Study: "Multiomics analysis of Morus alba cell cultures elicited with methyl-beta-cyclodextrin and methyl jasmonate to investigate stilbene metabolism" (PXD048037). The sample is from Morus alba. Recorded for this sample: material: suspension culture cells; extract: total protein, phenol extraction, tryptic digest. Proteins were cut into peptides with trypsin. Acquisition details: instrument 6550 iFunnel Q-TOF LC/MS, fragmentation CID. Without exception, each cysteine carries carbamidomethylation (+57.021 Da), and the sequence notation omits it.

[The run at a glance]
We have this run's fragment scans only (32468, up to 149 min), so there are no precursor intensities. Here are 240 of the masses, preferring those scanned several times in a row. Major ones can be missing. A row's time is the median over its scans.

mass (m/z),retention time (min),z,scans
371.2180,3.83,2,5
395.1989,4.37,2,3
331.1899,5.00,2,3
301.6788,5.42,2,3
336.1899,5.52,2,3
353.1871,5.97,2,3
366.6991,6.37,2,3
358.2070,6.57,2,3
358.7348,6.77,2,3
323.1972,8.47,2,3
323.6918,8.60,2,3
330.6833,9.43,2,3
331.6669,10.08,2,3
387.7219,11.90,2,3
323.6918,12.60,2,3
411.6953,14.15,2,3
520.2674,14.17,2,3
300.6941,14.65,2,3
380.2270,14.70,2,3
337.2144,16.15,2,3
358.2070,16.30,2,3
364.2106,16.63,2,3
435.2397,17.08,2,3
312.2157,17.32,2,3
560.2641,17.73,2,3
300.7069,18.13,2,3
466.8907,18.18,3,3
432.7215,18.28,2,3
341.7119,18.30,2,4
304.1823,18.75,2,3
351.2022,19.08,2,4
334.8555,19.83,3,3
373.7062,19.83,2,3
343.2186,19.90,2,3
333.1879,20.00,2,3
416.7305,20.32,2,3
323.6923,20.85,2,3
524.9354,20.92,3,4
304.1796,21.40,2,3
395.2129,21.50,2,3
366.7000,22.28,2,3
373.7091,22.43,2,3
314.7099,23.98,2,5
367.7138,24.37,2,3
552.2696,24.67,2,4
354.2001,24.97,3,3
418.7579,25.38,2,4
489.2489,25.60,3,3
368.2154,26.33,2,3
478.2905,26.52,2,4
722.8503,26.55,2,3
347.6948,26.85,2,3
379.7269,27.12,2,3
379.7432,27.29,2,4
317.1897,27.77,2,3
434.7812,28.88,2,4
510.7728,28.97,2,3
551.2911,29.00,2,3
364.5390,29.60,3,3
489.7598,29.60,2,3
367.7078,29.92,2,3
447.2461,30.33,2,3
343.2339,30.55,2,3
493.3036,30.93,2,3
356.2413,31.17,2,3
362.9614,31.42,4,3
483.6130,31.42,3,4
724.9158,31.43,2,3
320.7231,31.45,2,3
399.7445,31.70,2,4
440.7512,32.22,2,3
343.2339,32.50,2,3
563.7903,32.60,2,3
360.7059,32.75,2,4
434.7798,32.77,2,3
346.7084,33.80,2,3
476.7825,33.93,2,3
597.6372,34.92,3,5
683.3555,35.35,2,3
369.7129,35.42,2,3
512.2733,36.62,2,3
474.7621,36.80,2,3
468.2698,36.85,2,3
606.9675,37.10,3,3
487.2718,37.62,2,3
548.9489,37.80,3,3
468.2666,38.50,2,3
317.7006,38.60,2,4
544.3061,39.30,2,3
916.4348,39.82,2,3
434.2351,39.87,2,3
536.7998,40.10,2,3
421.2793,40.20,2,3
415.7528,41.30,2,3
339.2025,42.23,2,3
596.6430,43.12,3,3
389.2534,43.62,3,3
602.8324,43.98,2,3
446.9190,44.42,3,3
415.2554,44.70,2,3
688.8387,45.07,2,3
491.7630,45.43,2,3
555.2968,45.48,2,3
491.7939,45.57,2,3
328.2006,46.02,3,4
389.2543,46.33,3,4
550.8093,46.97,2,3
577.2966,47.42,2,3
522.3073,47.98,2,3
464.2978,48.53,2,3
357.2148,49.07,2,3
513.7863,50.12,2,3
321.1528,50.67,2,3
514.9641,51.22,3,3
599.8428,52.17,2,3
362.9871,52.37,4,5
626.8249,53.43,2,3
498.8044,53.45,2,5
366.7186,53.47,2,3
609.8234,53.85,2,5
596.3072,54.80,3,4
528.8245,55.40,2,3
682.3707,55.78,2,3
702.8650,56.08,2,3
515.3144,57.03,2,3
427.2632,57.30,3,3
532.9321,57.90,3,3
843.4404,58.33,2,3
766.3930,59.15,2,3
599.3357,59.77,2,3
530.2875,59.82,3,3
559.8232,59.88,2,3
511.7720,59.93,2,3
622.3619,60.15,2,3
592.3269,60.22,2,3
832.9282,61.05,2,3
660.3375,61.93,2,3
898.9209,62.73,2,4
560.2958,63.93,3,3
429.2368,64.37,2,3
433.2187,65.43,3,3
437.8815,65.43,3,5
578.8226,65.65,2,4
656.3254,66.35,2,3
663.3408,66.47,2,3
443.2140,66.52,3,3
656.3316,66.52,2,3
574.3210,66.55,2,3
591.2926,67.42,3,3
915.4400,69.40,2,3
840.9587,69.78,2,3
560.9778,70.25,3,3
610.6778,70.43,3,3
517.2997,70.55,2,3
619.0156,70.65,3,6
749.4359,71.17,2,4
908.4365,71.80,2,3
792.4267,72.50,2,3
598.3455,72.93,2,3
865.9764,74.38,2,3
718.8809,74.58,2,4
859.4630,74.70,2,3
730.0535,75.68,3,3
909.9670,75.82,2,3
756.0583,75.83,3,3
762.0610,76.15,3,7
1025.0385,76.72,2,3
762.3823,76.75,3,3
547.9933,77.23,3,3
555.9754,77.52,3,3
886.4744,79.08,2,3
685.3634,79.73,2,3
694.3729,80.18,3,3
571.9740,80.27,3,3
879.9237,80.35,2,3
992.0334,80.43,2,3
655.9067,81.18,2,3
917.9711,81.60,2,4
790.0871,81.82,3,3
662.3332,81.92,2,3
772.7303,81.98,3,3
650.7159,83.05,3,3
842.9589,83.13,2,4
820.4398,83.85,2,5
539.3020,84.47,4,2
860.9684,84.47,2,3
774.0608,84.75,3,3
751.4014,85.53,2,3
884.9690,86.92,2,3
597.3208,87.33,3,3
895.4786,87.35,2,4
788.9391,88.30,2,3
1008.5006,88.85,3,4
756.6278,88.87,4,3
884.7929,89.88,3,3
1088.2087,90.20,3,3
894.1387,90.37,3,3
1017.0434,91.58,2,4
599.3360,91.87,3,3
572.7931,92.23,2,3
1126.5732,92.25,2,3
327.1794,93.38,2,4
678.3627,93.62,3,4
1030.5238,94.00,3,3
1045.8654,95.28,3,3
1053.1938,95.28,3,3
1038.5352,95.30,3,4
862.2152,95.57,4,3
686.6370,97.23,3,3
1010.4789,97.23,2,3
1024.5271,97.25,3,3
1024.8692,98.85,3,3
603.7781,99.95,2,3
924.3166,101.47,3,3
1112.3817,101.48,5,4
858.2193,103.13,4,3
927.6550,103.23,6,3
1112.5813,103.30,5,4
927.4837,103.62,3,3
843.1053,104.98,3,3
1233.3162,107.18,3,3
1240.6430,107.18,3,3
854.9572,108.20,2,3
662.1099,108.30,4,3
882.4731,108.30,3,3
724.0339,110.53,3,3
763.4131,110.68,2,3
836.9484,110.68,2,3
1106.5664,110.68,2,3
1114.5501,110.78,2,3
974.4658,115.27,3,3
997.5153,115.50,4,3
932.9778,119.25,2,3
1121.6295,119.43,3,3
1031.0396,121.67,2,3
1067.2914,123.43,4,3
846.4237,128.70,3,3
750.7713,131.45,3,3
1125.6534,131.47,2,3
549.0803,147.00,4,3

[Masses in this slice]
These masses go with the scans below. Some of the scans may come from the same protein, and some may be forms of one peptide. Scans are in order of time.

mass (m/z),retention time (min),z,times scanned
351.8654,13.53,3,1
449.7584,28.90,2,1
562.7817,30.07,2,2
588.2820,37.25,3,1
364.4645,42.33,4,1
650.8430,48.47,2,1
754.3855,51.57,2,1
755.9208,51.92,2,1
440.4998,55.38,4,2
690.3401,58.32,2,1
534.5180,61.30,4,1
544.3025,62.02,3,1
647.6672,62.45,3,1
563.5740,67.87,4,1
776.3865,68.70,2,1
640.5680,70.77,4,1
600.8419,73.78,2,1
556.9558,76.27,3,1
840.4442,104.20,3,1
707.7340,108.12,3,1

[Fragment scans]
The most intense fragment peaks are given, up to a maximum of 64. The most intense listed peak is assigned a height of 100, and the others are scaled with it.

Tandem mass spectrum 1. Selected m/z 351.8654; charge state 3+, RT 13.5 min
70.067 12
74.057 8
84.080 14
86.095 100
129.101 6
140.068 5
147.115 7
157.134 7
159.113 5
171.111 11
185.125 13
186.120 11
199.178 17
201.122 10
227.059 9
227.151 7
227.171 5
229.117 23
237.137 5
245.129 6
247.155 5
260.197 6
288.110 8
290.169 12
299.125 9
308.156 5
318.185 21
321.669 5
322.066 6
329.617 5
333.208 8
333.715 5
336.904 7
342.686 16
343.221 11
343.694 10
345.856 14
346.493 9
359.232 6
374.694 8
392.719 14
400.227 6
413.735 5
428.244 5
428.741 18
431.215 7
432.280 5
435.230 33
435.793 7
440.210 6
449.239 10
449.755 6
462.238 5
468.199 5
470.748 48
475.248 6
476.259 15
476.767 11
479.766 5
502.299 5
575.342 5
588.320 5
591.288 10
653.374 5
Suggested sequence: TPAIDRPQR (speculative); IASEGLK(carb)HR (speculative)
Another sequence also explains some of the peaks.
Labelled peaks for the leading candidate: 70.067 is imm(P), 86.095 is imm(L/I), 171.111 is a2+, 318.185 is y8+++, 345.856 is parent-H2O+++, 392.719 is y6++, 400.227 is y3+, 428.244 is y7++, 476.767 is y8++

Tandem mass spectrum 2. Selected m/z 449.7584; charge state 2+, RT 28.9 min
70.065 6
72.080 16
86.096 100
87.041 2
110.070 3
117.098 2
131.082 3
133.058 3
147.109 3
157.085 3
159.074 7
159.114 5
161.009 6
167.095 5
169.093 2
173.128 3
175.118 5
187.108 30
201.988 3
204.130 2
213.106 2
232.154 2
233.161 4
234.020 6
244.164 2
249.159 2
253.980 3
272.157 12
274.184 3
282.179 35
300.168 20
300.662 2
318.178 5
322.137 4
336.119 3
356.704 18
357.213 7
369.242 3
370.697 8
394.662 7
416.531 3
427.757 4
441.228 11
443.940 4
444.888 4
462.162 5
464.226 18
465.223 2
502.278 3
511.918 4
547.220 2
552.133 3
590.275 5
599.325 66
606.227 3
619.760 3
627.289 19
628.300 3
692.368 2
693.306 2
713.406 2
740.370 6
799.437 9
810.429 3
Suggested sequence: VSIPNNVR (firm)
Labelled peaks: 70.065 is imm(P), 72.080 is imm(V), 86.096 is imm(L/I), 159.114 is a2+, 175.118 is y1+, 187.108 is b2+, 274.184 is y2+, 282.179 is b3-H2O+, 300.168 is y5++, 356.704 is y6++, 502.278 is y4+, 599.325 is y5+, 799.437 is y7+

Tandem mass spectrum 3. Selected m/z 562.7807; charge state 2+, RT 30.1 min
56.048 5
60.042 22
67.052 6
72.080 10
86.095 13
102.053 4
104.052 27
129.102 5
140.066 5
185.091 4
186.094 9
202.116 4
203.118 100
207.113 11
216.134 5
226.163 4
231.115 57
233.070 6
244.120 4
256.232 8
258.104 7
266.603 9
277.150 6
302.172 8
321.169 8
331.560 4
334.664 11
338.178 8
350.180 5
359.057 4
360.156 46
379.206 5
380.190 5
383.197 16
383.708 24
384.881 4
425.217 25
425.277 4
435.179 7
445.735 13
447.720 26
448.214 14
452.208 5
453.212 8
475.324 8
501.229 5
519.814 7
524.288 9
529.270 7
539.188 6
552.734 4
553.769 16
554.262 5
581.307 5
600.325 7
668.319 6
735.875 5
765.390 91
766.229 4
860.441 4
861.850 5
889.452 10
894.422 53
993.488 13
Suggested sequence: MVEPSGVSYR (good)
Labelled peaks: 72.080 is imm(V), 104.052 is imm(M), 185.091 is int. PS, 203.118 is a2+, 231.115 is b2+, 338.178 is y2+, 360.156 is b3+, 383.197 is y7++, 425.217 is y3+, 447.720 is y8++, 524.288 is y4+, 553.769 is parent-H2O++, 554.262 is parent-NH3++, 581.307 is y5+, 765.390 is y7+, 894.422 is y8+, 993.488 is y9+

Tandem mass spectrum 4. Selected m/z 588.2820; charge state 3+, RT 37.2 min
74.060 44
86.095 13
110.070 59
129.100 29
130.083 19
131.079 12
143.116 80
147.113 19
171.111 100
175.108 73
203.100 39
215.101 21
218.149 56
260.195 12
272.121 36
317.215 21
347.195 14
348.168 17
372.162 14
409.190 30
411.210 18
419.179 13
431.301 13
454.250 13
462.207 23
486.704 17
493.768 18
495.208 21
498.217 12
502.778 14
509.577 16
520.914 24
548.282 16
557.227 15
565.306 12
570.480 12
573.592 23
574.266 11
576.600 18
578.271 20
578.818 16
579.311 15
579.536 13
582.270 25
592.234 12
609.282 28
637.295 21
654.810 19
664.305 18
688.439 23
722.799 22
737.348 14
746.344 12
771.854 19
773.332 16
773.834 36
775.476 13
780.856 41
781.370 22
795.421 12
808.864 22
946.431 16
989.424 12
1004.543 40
Suggested sequence: no confident match

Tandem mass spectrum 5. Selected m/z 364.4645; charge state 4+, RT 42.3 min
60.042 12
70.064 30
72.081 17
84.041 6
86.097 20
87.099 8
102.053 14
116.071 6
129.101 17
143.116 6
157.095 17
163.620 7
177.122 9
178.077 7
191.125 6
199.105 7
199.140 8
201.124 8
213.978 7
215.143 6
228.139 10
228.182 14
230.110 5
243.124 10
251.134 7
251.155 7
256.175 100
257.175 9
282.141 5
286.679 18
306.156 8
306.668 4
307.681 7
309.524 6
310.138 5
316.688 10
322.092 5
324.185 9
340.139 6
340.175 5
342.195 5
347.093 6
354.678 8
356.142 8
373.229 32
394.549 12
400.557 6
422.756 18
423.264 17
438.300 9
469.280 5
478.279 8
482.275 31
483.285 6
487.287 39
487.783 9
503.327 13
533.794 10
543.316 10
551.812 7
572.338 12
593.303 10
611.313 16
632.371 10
Suggested sequence: RVPEEVLESIRK (firm)
Labelled peaks: 70.064 is imm(P), 72.081 is imm(V), 86.097 is imm(L/I), 102.053 is imm(E), 129.101 is y1-H2O+, 177.122 is b3++, 201.124 is int. SI, 228.182 is a2+, 256.175 is b2+, 306.156 is b5++, 307.681 is y5-H2O++, 316.688 is y5++, 356.142 is int. PEE, 373.229 is y6++, 400.557 is y10+++, 478.279 is y8-H2O++, 482.275 is b4+, 487.287 is y8++, 503.327 is y4+, 551.812 is y9++, 593.303 is b5-H2O+, 611.313 is b5+, 632.371 is y5+

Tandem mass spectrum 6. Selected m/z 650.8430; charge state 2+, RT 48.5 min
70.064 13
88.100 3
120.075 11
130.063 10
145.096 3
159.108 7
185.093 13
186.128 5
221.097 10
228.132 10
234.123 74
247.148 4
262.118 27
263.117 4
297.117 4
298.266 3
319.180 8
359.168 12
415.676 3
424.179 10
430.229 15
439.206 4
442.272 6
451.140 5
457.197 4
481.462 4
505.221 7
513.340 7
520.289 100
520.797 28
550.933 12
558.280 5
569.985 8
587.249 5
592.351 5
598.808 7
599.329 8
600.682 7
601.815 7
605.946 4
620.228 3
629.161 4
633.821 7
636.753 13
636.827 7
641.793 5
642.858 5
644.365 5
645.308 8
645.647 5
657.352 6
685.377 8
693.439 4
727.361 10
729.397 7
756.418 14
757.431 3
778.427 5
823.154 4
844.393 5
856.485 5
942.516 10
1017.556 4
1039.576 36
Suggested sequence: NFPSVVVQPGEK (good)
Labelled peaks: 70.064 is imm(P), 185.093 is int. PS, 228.132 is int. VQ, 234.123 is a2+, 262.118 is b2+, 359.168 is b3+, 430.229 is y4+, 520.289 is y10++, 558.280 is y5+, 657.352 is y6+, 756.418 is y7+, 942.516 is y9+, 1039.576 is y10+

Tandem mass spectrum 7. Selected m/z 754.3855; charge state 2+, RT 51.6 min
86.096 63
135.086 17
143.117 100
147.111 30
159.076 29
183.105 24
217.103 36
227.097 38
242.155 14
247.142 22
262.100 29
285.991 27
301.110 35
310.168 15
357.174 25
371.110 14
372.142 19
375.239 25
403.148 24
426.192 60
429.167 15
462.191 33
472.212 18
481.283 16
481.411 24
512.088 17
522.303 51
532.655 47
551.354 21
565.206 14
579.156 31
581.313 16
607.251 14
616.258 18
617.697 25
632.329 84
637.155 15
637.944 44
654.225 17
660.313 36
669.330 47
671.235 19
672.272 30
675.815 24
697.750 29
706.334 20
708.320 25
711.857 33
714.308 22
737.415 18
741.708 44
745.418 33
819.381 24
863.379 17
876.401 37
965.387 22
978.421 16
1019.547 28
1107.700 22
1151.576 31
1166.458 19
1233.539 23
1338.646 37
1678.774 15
Suggested sequence: GIDADNLEELYKK (good)
Labelled peaks: 86.096 is imm(L/I), 143.117 is a2+, 147.111 is y1+, 357.174 is b4+, 472.212 is b5+, 551.354 is y4+, 660.313 is y11-H2O++, 669.330 is y11++, 1019.547 is y8-NH3+, 1151.576 is y9+, 1233.539 is b11+

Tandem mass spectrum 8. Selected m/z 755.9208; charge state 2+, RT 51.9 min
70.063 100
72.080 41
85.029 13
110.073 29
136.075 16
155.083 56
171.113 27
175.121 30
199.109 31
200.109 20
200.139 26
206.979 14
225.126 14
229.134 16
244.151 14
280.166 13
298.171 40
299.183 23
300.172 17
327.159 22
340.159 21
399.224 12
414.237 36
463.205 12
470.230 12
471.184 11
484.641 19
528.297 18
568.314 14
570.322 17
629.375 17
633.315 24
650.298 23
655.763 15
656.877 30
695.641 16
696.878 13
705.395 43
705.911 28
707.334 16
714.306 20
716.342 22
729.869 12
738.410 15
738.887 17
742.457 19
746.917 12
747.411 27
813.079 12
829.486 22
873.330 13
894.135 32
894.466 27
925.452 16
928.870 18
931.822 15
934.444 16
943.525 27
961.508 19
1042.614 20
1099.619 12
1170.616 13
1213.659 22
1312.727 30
Suggested sequence: TPVGGGVNSLNVQLR (firm)
Labelled peaks: 70.063 is imm(P), 72.080 is imm(V), 171.113 is a2+, 175.121 is y1+, 199.109 is b2+, 280.166 is b3-H2O+, 298.171 is b3+, 414.237 is int. VNSL, 568.314 is b7+, 570.322 is y11-NH3++, 629.375 is y5+, 656.877 is y13++, 696.878 is y14-NH3++, 705.395 is y14++, 742.457 is y6+, 746.917 is parent-H2O++, 747.411 is parent-NH3++, 829.486 is y7+, 943.525 is y8+, 1042.614 is y9+, 1099.619 is y10+, 1213.659 is y12+, 1312.727 is y13+

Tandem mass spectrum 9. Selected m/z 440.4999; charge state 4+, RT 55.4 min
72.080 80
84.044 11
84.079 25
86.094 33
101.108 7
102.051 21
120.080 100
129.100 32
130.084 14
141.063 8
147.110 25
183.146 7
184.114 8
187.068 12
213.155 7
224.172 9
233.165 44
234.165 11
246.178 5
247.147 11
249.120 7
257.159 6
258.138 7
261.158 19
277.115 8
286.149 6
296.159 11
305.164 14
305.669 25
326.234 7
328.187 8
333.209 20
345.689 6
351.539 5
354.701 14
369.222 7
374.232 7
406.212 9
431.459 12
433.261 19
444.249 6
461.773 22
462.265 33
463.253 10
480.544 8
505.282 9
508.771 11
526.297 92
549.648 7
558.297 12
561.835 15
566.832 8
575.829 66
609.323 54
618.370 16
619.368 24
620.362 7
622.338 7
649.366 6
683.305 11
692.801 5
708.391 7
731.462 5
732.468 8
Suggested sequence: KIDAARPIGEVFESVK (firm)
Labelled peaks: 72.080 is imm(V), 84.044 is imm(E-H2O), 86.094 is imm(L/I), 101.108 is a1+, 120.080 is imm(F), 129.100 is y1-H2O+, 130.084 is y1-NH3+, 147.110 is y1+, 224.172 is b2-H2O+, 246.178 is y2+, 249.120 is int. FE-CO, 277.115 is int. FE, 296.159 is y5-H2O++, 305.164 is y5++, 333.209 is y3+, 345.689 is y6-H2O++, 354.701 is y6++, 433.261 is b8++, 444.249 is y4-H2O+, 461.773 is b9++, 462.265 is y4+, 505.282 is b14+++, 526.297 is b10++, 566.832 is b11-H2O++, 575.829 is b11++, 609.323 is y5+, 622.338 is y11-NH3++, 649.366 is b12++, 708.391 is y6+

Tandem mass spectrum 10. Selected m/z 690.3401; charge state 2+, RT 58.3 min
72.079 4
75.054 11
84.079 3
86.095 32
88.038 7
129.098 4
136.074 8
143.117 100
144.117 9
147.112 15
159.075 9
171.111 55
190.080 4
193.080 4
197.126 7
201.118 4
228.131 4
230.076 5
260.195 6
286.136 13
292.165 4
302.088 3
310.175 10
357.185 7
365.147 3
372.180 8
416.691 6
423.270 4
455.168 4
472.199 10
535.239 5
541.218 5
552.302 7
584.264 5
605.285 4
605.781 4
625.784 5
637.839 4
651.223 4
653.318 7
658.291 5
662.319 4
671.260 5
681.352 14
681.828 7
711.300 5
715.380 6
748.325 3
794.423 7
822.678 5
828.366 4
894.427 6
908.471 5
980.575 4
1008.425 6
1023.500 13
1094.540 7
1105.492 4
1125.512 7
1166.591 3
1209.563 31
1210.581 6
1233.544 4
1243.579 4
Compared with scan 7, the neutral mass is about 128.09 Da lighter. Recurring here: that scan's b11+ and y1+. Moved by the same mass, divided by the ion's charge: that scan's y9+ to 1023.500 (y8+ here), y11++ to 605.285 (y10++ here).
Suggested sequence: GIDADNLEELYK (firm)
Labelled peaks: 86.095 is imm(L/I), 88.038 is imm(D), 136.074 is imm(Y), 143.117 is a2+, 147.112 is y1+, 171.111 is b2+, 230.076 is int. DN, 286.136 is b3+, 292.165 is y2-H2O+, 310.175 is y2+, 472.199 is b5+, 535.239 is int. EELY, 552.302 is y4+, 605.285 is y10++, 605.781 is y10++ 13C, 653.318 is y11-NH3++, 681.352 is y5+, 681.828 is parent-NH3++, 794.423 is y6+, 828.366 is b8+, 908.471 is y7+, 1023.500 is y8+, 1094.540 is y9+, 1209.563 is y10+, 1233.544 is b11+

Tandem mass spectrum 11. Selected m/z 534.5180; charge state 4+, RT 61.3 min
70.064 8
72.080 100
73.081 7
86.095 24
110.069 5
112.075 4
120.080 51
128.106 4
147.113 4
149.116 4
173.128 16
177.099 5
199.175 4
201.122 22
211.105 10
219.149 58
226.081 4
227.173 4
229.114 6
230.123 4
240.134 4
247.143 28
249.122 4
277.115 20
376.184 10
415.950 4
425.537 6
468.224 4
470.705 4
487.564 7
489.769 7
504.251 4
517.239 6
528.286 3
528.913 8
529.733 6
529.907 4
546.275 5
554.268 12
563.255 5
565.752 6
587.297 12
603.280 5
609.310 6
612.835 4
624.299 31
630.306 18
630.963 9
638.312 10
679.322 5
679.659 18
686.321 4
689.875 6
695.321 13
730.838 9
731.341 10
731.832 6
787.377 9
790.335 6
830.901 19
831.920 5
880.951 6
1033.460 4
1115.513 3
Suggested sequence: VFEVSLADLQKDEDHAYR (firm)
Labelled peaks: 72.080 is imm(V), 86.095 is imm(L/I), 110.069 is imm(H), 120.080 is imm(F), 173.128 is int. SL-CO, 201.122 is int. SL, 219.149 is a2+, 247.143 is b2+, 249.122 is int. FE-CO, 277.115 is int. FE, 376.184 is b3+, 425.537 is y10+++, 487.564 is y12+++, 517.239 is y8++, 546.275 is y4+, 554.268 is y14+++, 587.297 is y15+++, 630.306 is y16+++, 679.322 is y17+++, 686.321 is y11-H2O++, 695.321 is y11++, 730.838 is y12++, 731.341 is y12++ 13C, 787.377 is y13++, 790.335 is y6+, 830.901 is y14++, 1033.460 is y8+

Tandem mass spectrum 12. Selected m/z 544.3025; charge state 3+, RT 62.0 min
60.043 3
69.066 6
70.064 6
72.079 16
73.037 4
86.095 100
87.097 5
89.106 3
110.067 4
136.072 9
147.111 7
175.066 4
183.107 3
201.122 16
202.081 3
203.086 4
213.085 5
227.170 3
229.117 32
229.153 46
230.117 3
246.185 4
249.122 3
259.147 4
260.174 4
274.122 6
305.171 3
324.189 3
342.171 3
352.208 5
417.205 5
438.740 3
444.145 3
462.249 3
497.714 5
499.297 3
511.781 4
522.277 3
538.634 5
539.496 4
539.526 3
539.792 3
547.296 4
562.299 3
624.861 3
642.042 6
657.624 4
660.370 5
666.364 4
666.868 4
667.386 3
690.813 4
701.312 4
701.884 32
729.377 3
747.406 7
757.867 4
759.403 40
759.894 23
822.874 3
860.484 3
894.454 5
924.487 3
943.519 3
Relative to scan 9, the neutral mass is about 128.08 Da lighter. Shared peaks include scan 9's y1+, y2+ and y5++. Moved by the same mass, divided by the ion's charge: scan 9's b11++ to 511.781 (b10++ here).
Suggested sequence: IDAARPIGEVFESVK (good)
Labelled peaks: 60.043 is imm(S), 70.064 is imm(P), 72.079 is imm(V), 86.095 is imm(L/I), 147.111 is y1+, 201.122 is a2+, 229.117 is b2+, 229.153 is y2-NH3+, 246.185 is y2+, 305.171 is y5++, 462.249 is y4+, 511.781 is b10++, 666.364 is y12++, 666.868 is y12++ 13C, 701.884 is y13++, 759.403 is y14++, 894.454 is y8+

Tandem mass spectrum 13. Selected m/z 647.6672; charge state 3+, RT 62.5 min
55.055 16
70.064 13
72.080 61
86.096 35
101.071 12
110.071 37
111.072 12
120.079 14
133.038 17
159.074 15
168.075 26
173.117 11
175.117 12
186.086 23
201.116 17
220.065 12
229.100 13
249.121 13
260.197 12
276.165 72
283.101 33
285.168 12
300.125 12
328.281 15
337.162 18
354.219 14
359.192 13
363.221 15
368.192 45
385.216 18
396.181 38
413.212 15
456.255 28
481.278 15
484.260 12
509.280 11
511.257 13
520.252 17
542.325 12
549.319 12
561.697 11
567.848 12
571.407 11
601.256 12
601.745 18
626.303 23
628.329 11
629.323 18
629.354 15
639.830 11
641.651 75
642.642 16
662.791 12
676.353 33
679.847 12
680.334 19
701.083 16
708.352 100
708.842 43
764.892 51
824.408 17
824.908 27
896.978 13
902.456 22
Suggested sequence: QGNLLGTAFHPELTADTR (firm)
Labelled peaks: 70.064 is imm(P), 86.096 is imm(L/I), 101.071 is a1+, 110.071 is imm(H), 120.079 is imm(F), 159.074 is int. GT, 168.075 is b2-H2O+, 175.117 is y1+, 186.086 is b2+, 276.165 is y2+, 283.101 is b3-NH3+, 300.125 is b3+, 385.216 is a4+, 396.181 is b4-NH3+, 413.212 is b4+, 509.280 is b5-NH3+, 511.257 is b10-H2O++, 520.252 is y9++, 629.323 is y11++, 641.651 is parent-H2O+++, 676.353 is y6+, 679.847 is y12++, 708.352 is y13++, 764.892 is y14++, 824.408 is b16-H2O++, 824.908 is b16-NH3++, 902.456 is b9+

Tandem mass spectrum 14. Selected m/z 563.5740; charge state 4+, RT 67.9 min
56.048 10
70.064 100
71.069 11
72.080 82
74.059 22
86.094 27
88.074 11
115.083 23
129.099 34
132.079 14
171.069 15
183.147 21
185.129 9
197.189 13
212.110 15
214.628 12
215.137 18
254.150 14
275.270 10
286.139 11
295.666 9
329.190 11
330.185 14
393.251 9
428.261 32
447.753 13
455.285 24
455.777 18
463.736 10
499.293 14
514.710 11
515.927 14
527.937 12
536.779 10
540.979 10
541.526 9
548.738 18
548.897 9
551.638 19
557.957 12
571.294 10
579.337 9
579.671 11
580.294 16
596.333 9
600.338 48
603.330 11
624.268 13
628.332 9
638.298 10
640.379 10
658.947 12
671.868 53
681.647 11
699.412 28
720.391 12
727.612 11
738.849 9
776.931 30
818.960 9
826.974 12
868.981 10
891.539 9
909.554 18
Suggested sequence: NINIHIHAGTSLAPIVTAVGPR (good)
Labelled peaks: 70.064 is imm(P), 71.069 is imm(P) 13C, 72.080 is imm(V), 74.059 is imm(T), 86.094 is imm(L/I), 185.129 is int. LA, 254.150 is int. VGP, 329.190 is y3+, 428.261 is y4+, 455.285 is y9++, 499.293 is y5+, 571.294 is b11-NH3++, 600.338 is y6+, 671.868 is b13++, 699.412 is y7+, 720.391 is b14++, 776.931 is b15++, 891.539 is y9-H2O+, 909.554 is y9+

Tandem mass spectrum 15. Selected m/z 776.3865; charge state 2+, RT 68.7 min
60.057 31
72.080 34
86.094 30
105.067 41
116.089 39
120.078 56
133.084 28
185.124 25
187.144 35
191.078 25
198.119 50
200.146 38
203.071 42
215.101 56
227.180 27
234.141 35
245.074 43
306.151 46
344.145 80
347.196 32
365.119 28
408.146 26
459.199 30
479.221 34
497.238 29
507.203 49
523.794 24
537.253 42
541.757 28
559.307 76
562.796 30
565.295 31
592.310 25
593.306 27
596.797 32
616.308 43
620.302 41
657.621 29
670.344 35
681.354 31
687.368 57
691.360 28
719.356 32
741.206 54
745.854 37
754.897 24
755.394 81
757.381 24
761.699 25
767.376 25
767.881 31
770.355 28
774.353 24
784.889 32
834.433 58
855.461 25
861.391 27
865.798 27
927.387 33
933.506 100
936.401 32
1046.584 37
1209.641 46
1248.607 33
Suggested sequence: unidentified

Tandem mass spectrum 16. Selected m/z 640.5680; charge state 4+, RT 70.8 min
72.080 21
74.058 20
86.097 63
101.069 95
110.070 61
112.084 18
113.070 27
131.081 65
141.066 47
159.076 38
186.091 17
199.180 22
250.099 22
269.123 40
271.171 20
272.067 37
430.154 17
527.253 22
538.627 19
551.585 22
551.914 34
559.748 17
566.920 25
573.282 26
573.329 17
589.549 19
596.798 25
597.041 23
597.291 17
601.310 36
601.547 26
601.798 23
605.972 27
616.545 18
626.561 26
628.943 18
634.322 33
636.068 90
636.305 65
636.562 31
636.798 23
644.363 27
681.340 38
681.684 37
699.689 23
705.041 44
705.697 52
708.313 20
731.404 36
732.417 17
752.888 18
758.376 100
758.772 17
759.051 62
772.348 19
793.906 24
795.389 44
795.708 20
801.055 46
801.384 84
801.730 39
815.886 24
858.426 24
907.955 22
Suggested sequence: GTQCANIVEHFGYTHLSAGDLLR (firm)
Labelled peaks: 72.080 is imm(V), 86.097 is imm(L/I), 101.069 is imm(Q), 110.070 is imm(H), 131.081 is a2+, 141.066 is b2-H2O+, 159.076 is b2+, 269.123 is b3-H2O+, 271.171 is y2-NH3+, 573.329 is y5+, 636.068 is parent-H2O++++, 636.305 is parent-NH3++++, 644.363 is y6+, 681.340 is y18+++, 705.041 is y19+++, 731.404 is y7+, 758.376 is y20+++, 793.906 is y14++, 795.708 is b22+++, 801.055 is y21+++, 801.384 is y21+++ 13C, 858.426 is y15++, 907.955 is y16++

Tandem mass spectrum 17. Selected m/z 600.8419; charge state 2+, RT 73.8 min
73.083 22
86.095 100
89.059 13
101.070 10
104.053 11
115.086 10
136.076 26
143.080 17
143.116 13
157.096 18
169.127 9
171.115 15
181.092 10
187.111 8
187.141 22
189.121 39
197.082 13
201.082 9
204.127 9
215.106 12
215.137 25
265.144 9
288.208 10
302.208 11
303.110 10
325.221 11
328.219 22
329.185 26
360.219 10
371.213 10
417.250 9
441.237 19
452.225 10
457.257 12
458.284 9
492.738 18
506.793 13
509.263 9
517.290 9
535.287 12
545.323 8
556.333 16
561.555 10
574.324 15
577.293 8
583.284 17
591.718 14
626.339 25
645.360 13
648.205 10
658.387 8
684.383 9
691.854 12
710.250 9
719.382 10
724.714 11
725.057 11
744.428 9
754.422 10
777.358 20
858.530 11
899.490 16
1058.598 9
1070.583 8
Suggested sequence: TILEVQSQLGI (good)
Labelled peaks: 86.095 is imm(L/I), 101.070 is imm(Q), 187.141 is a2+, 189.121 is y2+, 215.137 is b2+, 302.208 is y3+, 328.219 is b3+, 457.257 is b4+, 517.290 is y5+, 556.333 is b5+, 645.360 is y6+, 684.383 is b6+, 744.428 is y7+, 899.490 is b8+

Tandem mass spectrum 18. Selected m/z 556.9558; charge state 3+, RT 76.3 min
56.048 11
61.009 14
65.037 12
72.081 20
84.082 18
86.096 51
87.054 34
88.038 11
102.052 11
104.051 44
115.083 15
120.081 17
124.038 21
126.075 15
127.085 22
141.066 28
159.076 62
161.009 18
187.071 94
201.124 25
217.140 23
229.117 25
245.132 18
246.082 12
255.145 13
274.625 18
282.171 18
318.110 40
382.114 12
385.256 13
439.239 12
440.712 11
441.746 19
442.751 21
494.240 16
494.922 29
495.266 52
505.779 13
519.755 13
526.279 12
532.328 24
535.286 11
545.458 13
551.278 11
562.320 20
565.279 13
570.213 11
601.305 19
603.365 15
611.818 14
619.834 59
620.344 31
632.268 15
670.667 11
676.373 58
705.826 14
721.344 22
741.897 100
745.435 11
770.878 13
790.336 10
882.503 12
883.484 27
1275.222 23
Suggested sequence: GEMLDLQHAAAFLPR (firm)
Labelled peaks: 86.096 is imm(L/I), 88.038 is imm(D), 104.051 is imm(M), 120.081 is imm(F), 159.076 is a2+, 187.071 is b2+, 201.124 is int. LD-CO, 229.117 is int. LD, 245.132 is int. ML, 255.145 is y2-NH3+, 318.110 is b3+, 385.256 is y3+, 441.746 is y8++, 505.779 is y9++, 532.328 is y4+, 551.278 is parent-NH3+++, 562.320 is y10++, 603.365 is y5+, 619.834 is y11++, 676.373 is y12++, 741.897 is y13++, 745.435 is y7+, 882.503 is y8+

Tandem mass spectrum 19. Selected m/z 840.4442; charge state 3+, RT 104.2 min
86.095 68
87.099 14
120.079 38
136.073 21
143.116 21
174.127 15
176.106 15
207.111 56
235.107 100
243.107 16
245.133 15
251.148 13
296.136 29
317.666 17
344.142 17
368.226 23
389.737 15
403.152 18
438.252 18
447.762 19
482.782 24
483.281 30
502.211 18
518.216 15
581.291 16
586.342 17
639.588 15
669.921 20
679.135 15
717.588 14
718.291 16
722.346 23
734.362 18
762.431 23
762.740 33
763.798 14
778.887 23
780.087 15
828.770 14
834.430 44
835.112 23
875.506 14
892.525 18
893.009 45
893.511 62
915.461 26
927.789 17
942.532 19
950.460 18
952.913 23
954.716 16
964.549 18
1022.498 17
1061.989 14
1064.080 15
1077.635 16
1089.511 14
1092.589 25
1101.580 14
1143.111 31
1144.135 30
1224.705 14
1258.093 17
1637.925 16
Suggested sequence: YATGDEVFLADLFLAPQLHSAIK (good)
Labelled peaks: 86.095 is imm(L/I), 87.099 is imm(L/I) 13C, 120.079 is imm(F), 136.073 is imm(Y), 207.111 is a2+, 235.107 is b2+, 251.148 is int. LH, 296.136 is int. HSA, 344.142 is int. DEV, 389.737 is y7-H2O++, 438.252 is y8-H2O++, 482.782 is y9++, 718.291 is b7-H2O+, 762.431 is y14++, 834.430 is parent-H2O+++, 875.506 is y8-H2O+, 893.511 is y8+, 964.549 is y9+, 1064.080 is y19++, 1077.635 is y10+, 1092.589 is y20++, 1143.111 is y21++, 1224.705 is y11+

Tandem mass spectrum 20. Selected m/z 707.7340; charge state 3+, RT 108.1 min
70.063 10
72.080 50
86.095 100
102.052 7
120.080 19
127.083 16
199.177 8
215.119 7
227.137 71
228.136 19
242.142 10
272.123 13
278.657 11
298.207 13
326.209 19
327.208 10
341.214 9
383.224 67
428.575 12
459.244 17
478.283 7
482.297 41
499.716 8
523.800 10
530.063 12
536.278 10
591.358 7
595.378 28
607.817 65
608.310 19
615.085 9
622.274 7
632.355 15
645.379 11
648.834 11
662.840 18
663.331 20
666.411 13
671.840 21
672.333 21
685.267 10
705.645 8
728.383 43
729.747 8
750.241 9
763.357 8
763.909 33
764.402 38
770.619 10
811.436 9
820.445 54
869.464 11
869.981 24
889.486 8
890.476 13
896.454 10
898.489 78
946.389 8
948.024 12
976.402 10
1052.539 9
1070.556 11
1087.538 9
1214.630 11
Suggested sequence: (ac)-ALVGVLALQGSFNEHIAALR (good)
Labelled peaks: 72.080 is imm(V), 86.095 is imm(L/I), 120.080 is imm(F), 227.137 is b2+, 298.207 is a3+, 326.209 is b3+, 341.214 is int. GVLA, 383.224 is b4+, 482.297 is b5+, 595.378 is b6+, 607.817 is y11++, 632.355 is y18+++, 662.840 is y12-H2O++, 663.331 is y12-NH3++, 666.411 is b7+, 671.840 is y12++, 728.383 is y13++, 763.909 is y14++, 811.436 is y15-H2O++, 820.445 is y15++, 869.981 is y16++, 889.486 is y17-H2O++, 898.489 is y17++, 948.024 is y18++, 1052.539 is y9-H2O+, 1070.556 is y9+, 1214.630 is y11+

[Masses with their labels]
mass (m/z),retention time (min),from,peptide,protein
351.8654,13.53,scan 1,TPAIDRPQR (only a guess),-
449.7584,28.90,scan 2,VSIPNNVR,GBF-interacting protein 1 N-terminal domain-containing protein (W9S203)
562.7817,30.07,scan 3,MVEPSGVSYR,Proteasome subunit alpha type (W9QQK4)
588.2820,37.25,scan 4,unknown,-
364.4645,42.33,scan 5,RVPEEVLESIRK,Isocitrate dehydrogenase [NAD] regulatory subunit 1 (W9S8T8)
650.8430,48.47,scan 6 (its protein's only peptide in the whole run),NFPSVVVQPGEK,Aldose 1-epimerase (W9RAX4) (rests on one peptide)
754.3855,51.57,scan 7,GIDADNLEELYKK,60S ribosomal protein L5 (W9RF78)
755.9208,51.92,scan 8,TPVGGGVNSLNVQLR,Isocitrate dehydrogenase [NAD] regulatory subunit 1 (W9S8T8)
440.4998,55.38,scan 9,KIDAARPIGEVFESVK,UMP-CMP kinase (W9RFW9)
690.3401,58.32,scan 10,GIDADNLEELYK,60S ribosomal protein L5 (W9RF78)
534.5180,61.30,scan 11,VFEVSLADLQKDEDHAYR,Small ribosomal subunit protein eS1 (W9QKG7)
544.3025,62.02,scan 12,IDAARPIGEVFESVK,UMP-CMP kinase (W9RFW9)
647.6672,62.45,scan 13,QGNLLGTAFHPELTADTR,glutaminase (W9RH61)
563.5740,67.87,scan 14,NINIHIHAGTSLAPIVTAVGPR,Large proline-rich protein BAG6 (W9RF91)
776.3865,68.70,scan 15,unknown,-
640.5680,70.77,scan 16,GTQCANIVEHFGYTHLSAGDLLR,UMP-CMP kinase (W9RFW9)
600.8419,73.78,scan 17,TILEVQSQLGI,L-lactate dehydrogenase (W9R4S2)
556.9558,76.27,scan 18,GEMLDLQHAAAFLPR,L-lactate dehydrogenase (W9R4S2)
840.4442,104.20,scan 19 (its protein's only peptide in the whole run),YATGDEVFLADLFLAPQLHSAIK,Glutathione S-transferase zeta class (W9S7K3) (rests on one peptide)
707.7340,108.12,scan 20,(ac)-ALVGVLALQGSFNEHIAALR,glutaminase (W9RH61)

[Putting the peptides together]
- Scans 5 and 8: 2 peptides of Isocitrate dehydrogenase [NAD] regulatory subunit 1 (L484_006591, W9S8T8, Morus notabilis). These scans cover residues 79-90 and 101-115 of its 366 residues.
- Scans 7 and 10: 2 peptides of 60S ribosomal protein L5 (L484_020380, W9RF78, Morus notabilis). These scans cover residues 234-246 of its 305 residues.
- Scans 9, 12 and 16: 3 peptides of UMP-CMP kinase (L484_023892, W9RFW9, Morus notabilis). These scans cover residues 35-57 and 182-197 of its 234 residues.
- Scans 13 and 20: 2 peptides of glutaminase (L484_007670, W9RH61, Morus notabilis). These scans cover residues 2-21 and 194-211 of its 251 residues.
- Scans 17 and 18: 2 peptides of L-lactate dehydrogenase (L484_019051, W9R4S2, Morus notabilis). These scans cover residues 77-91 and 340-350 of its 350 residues.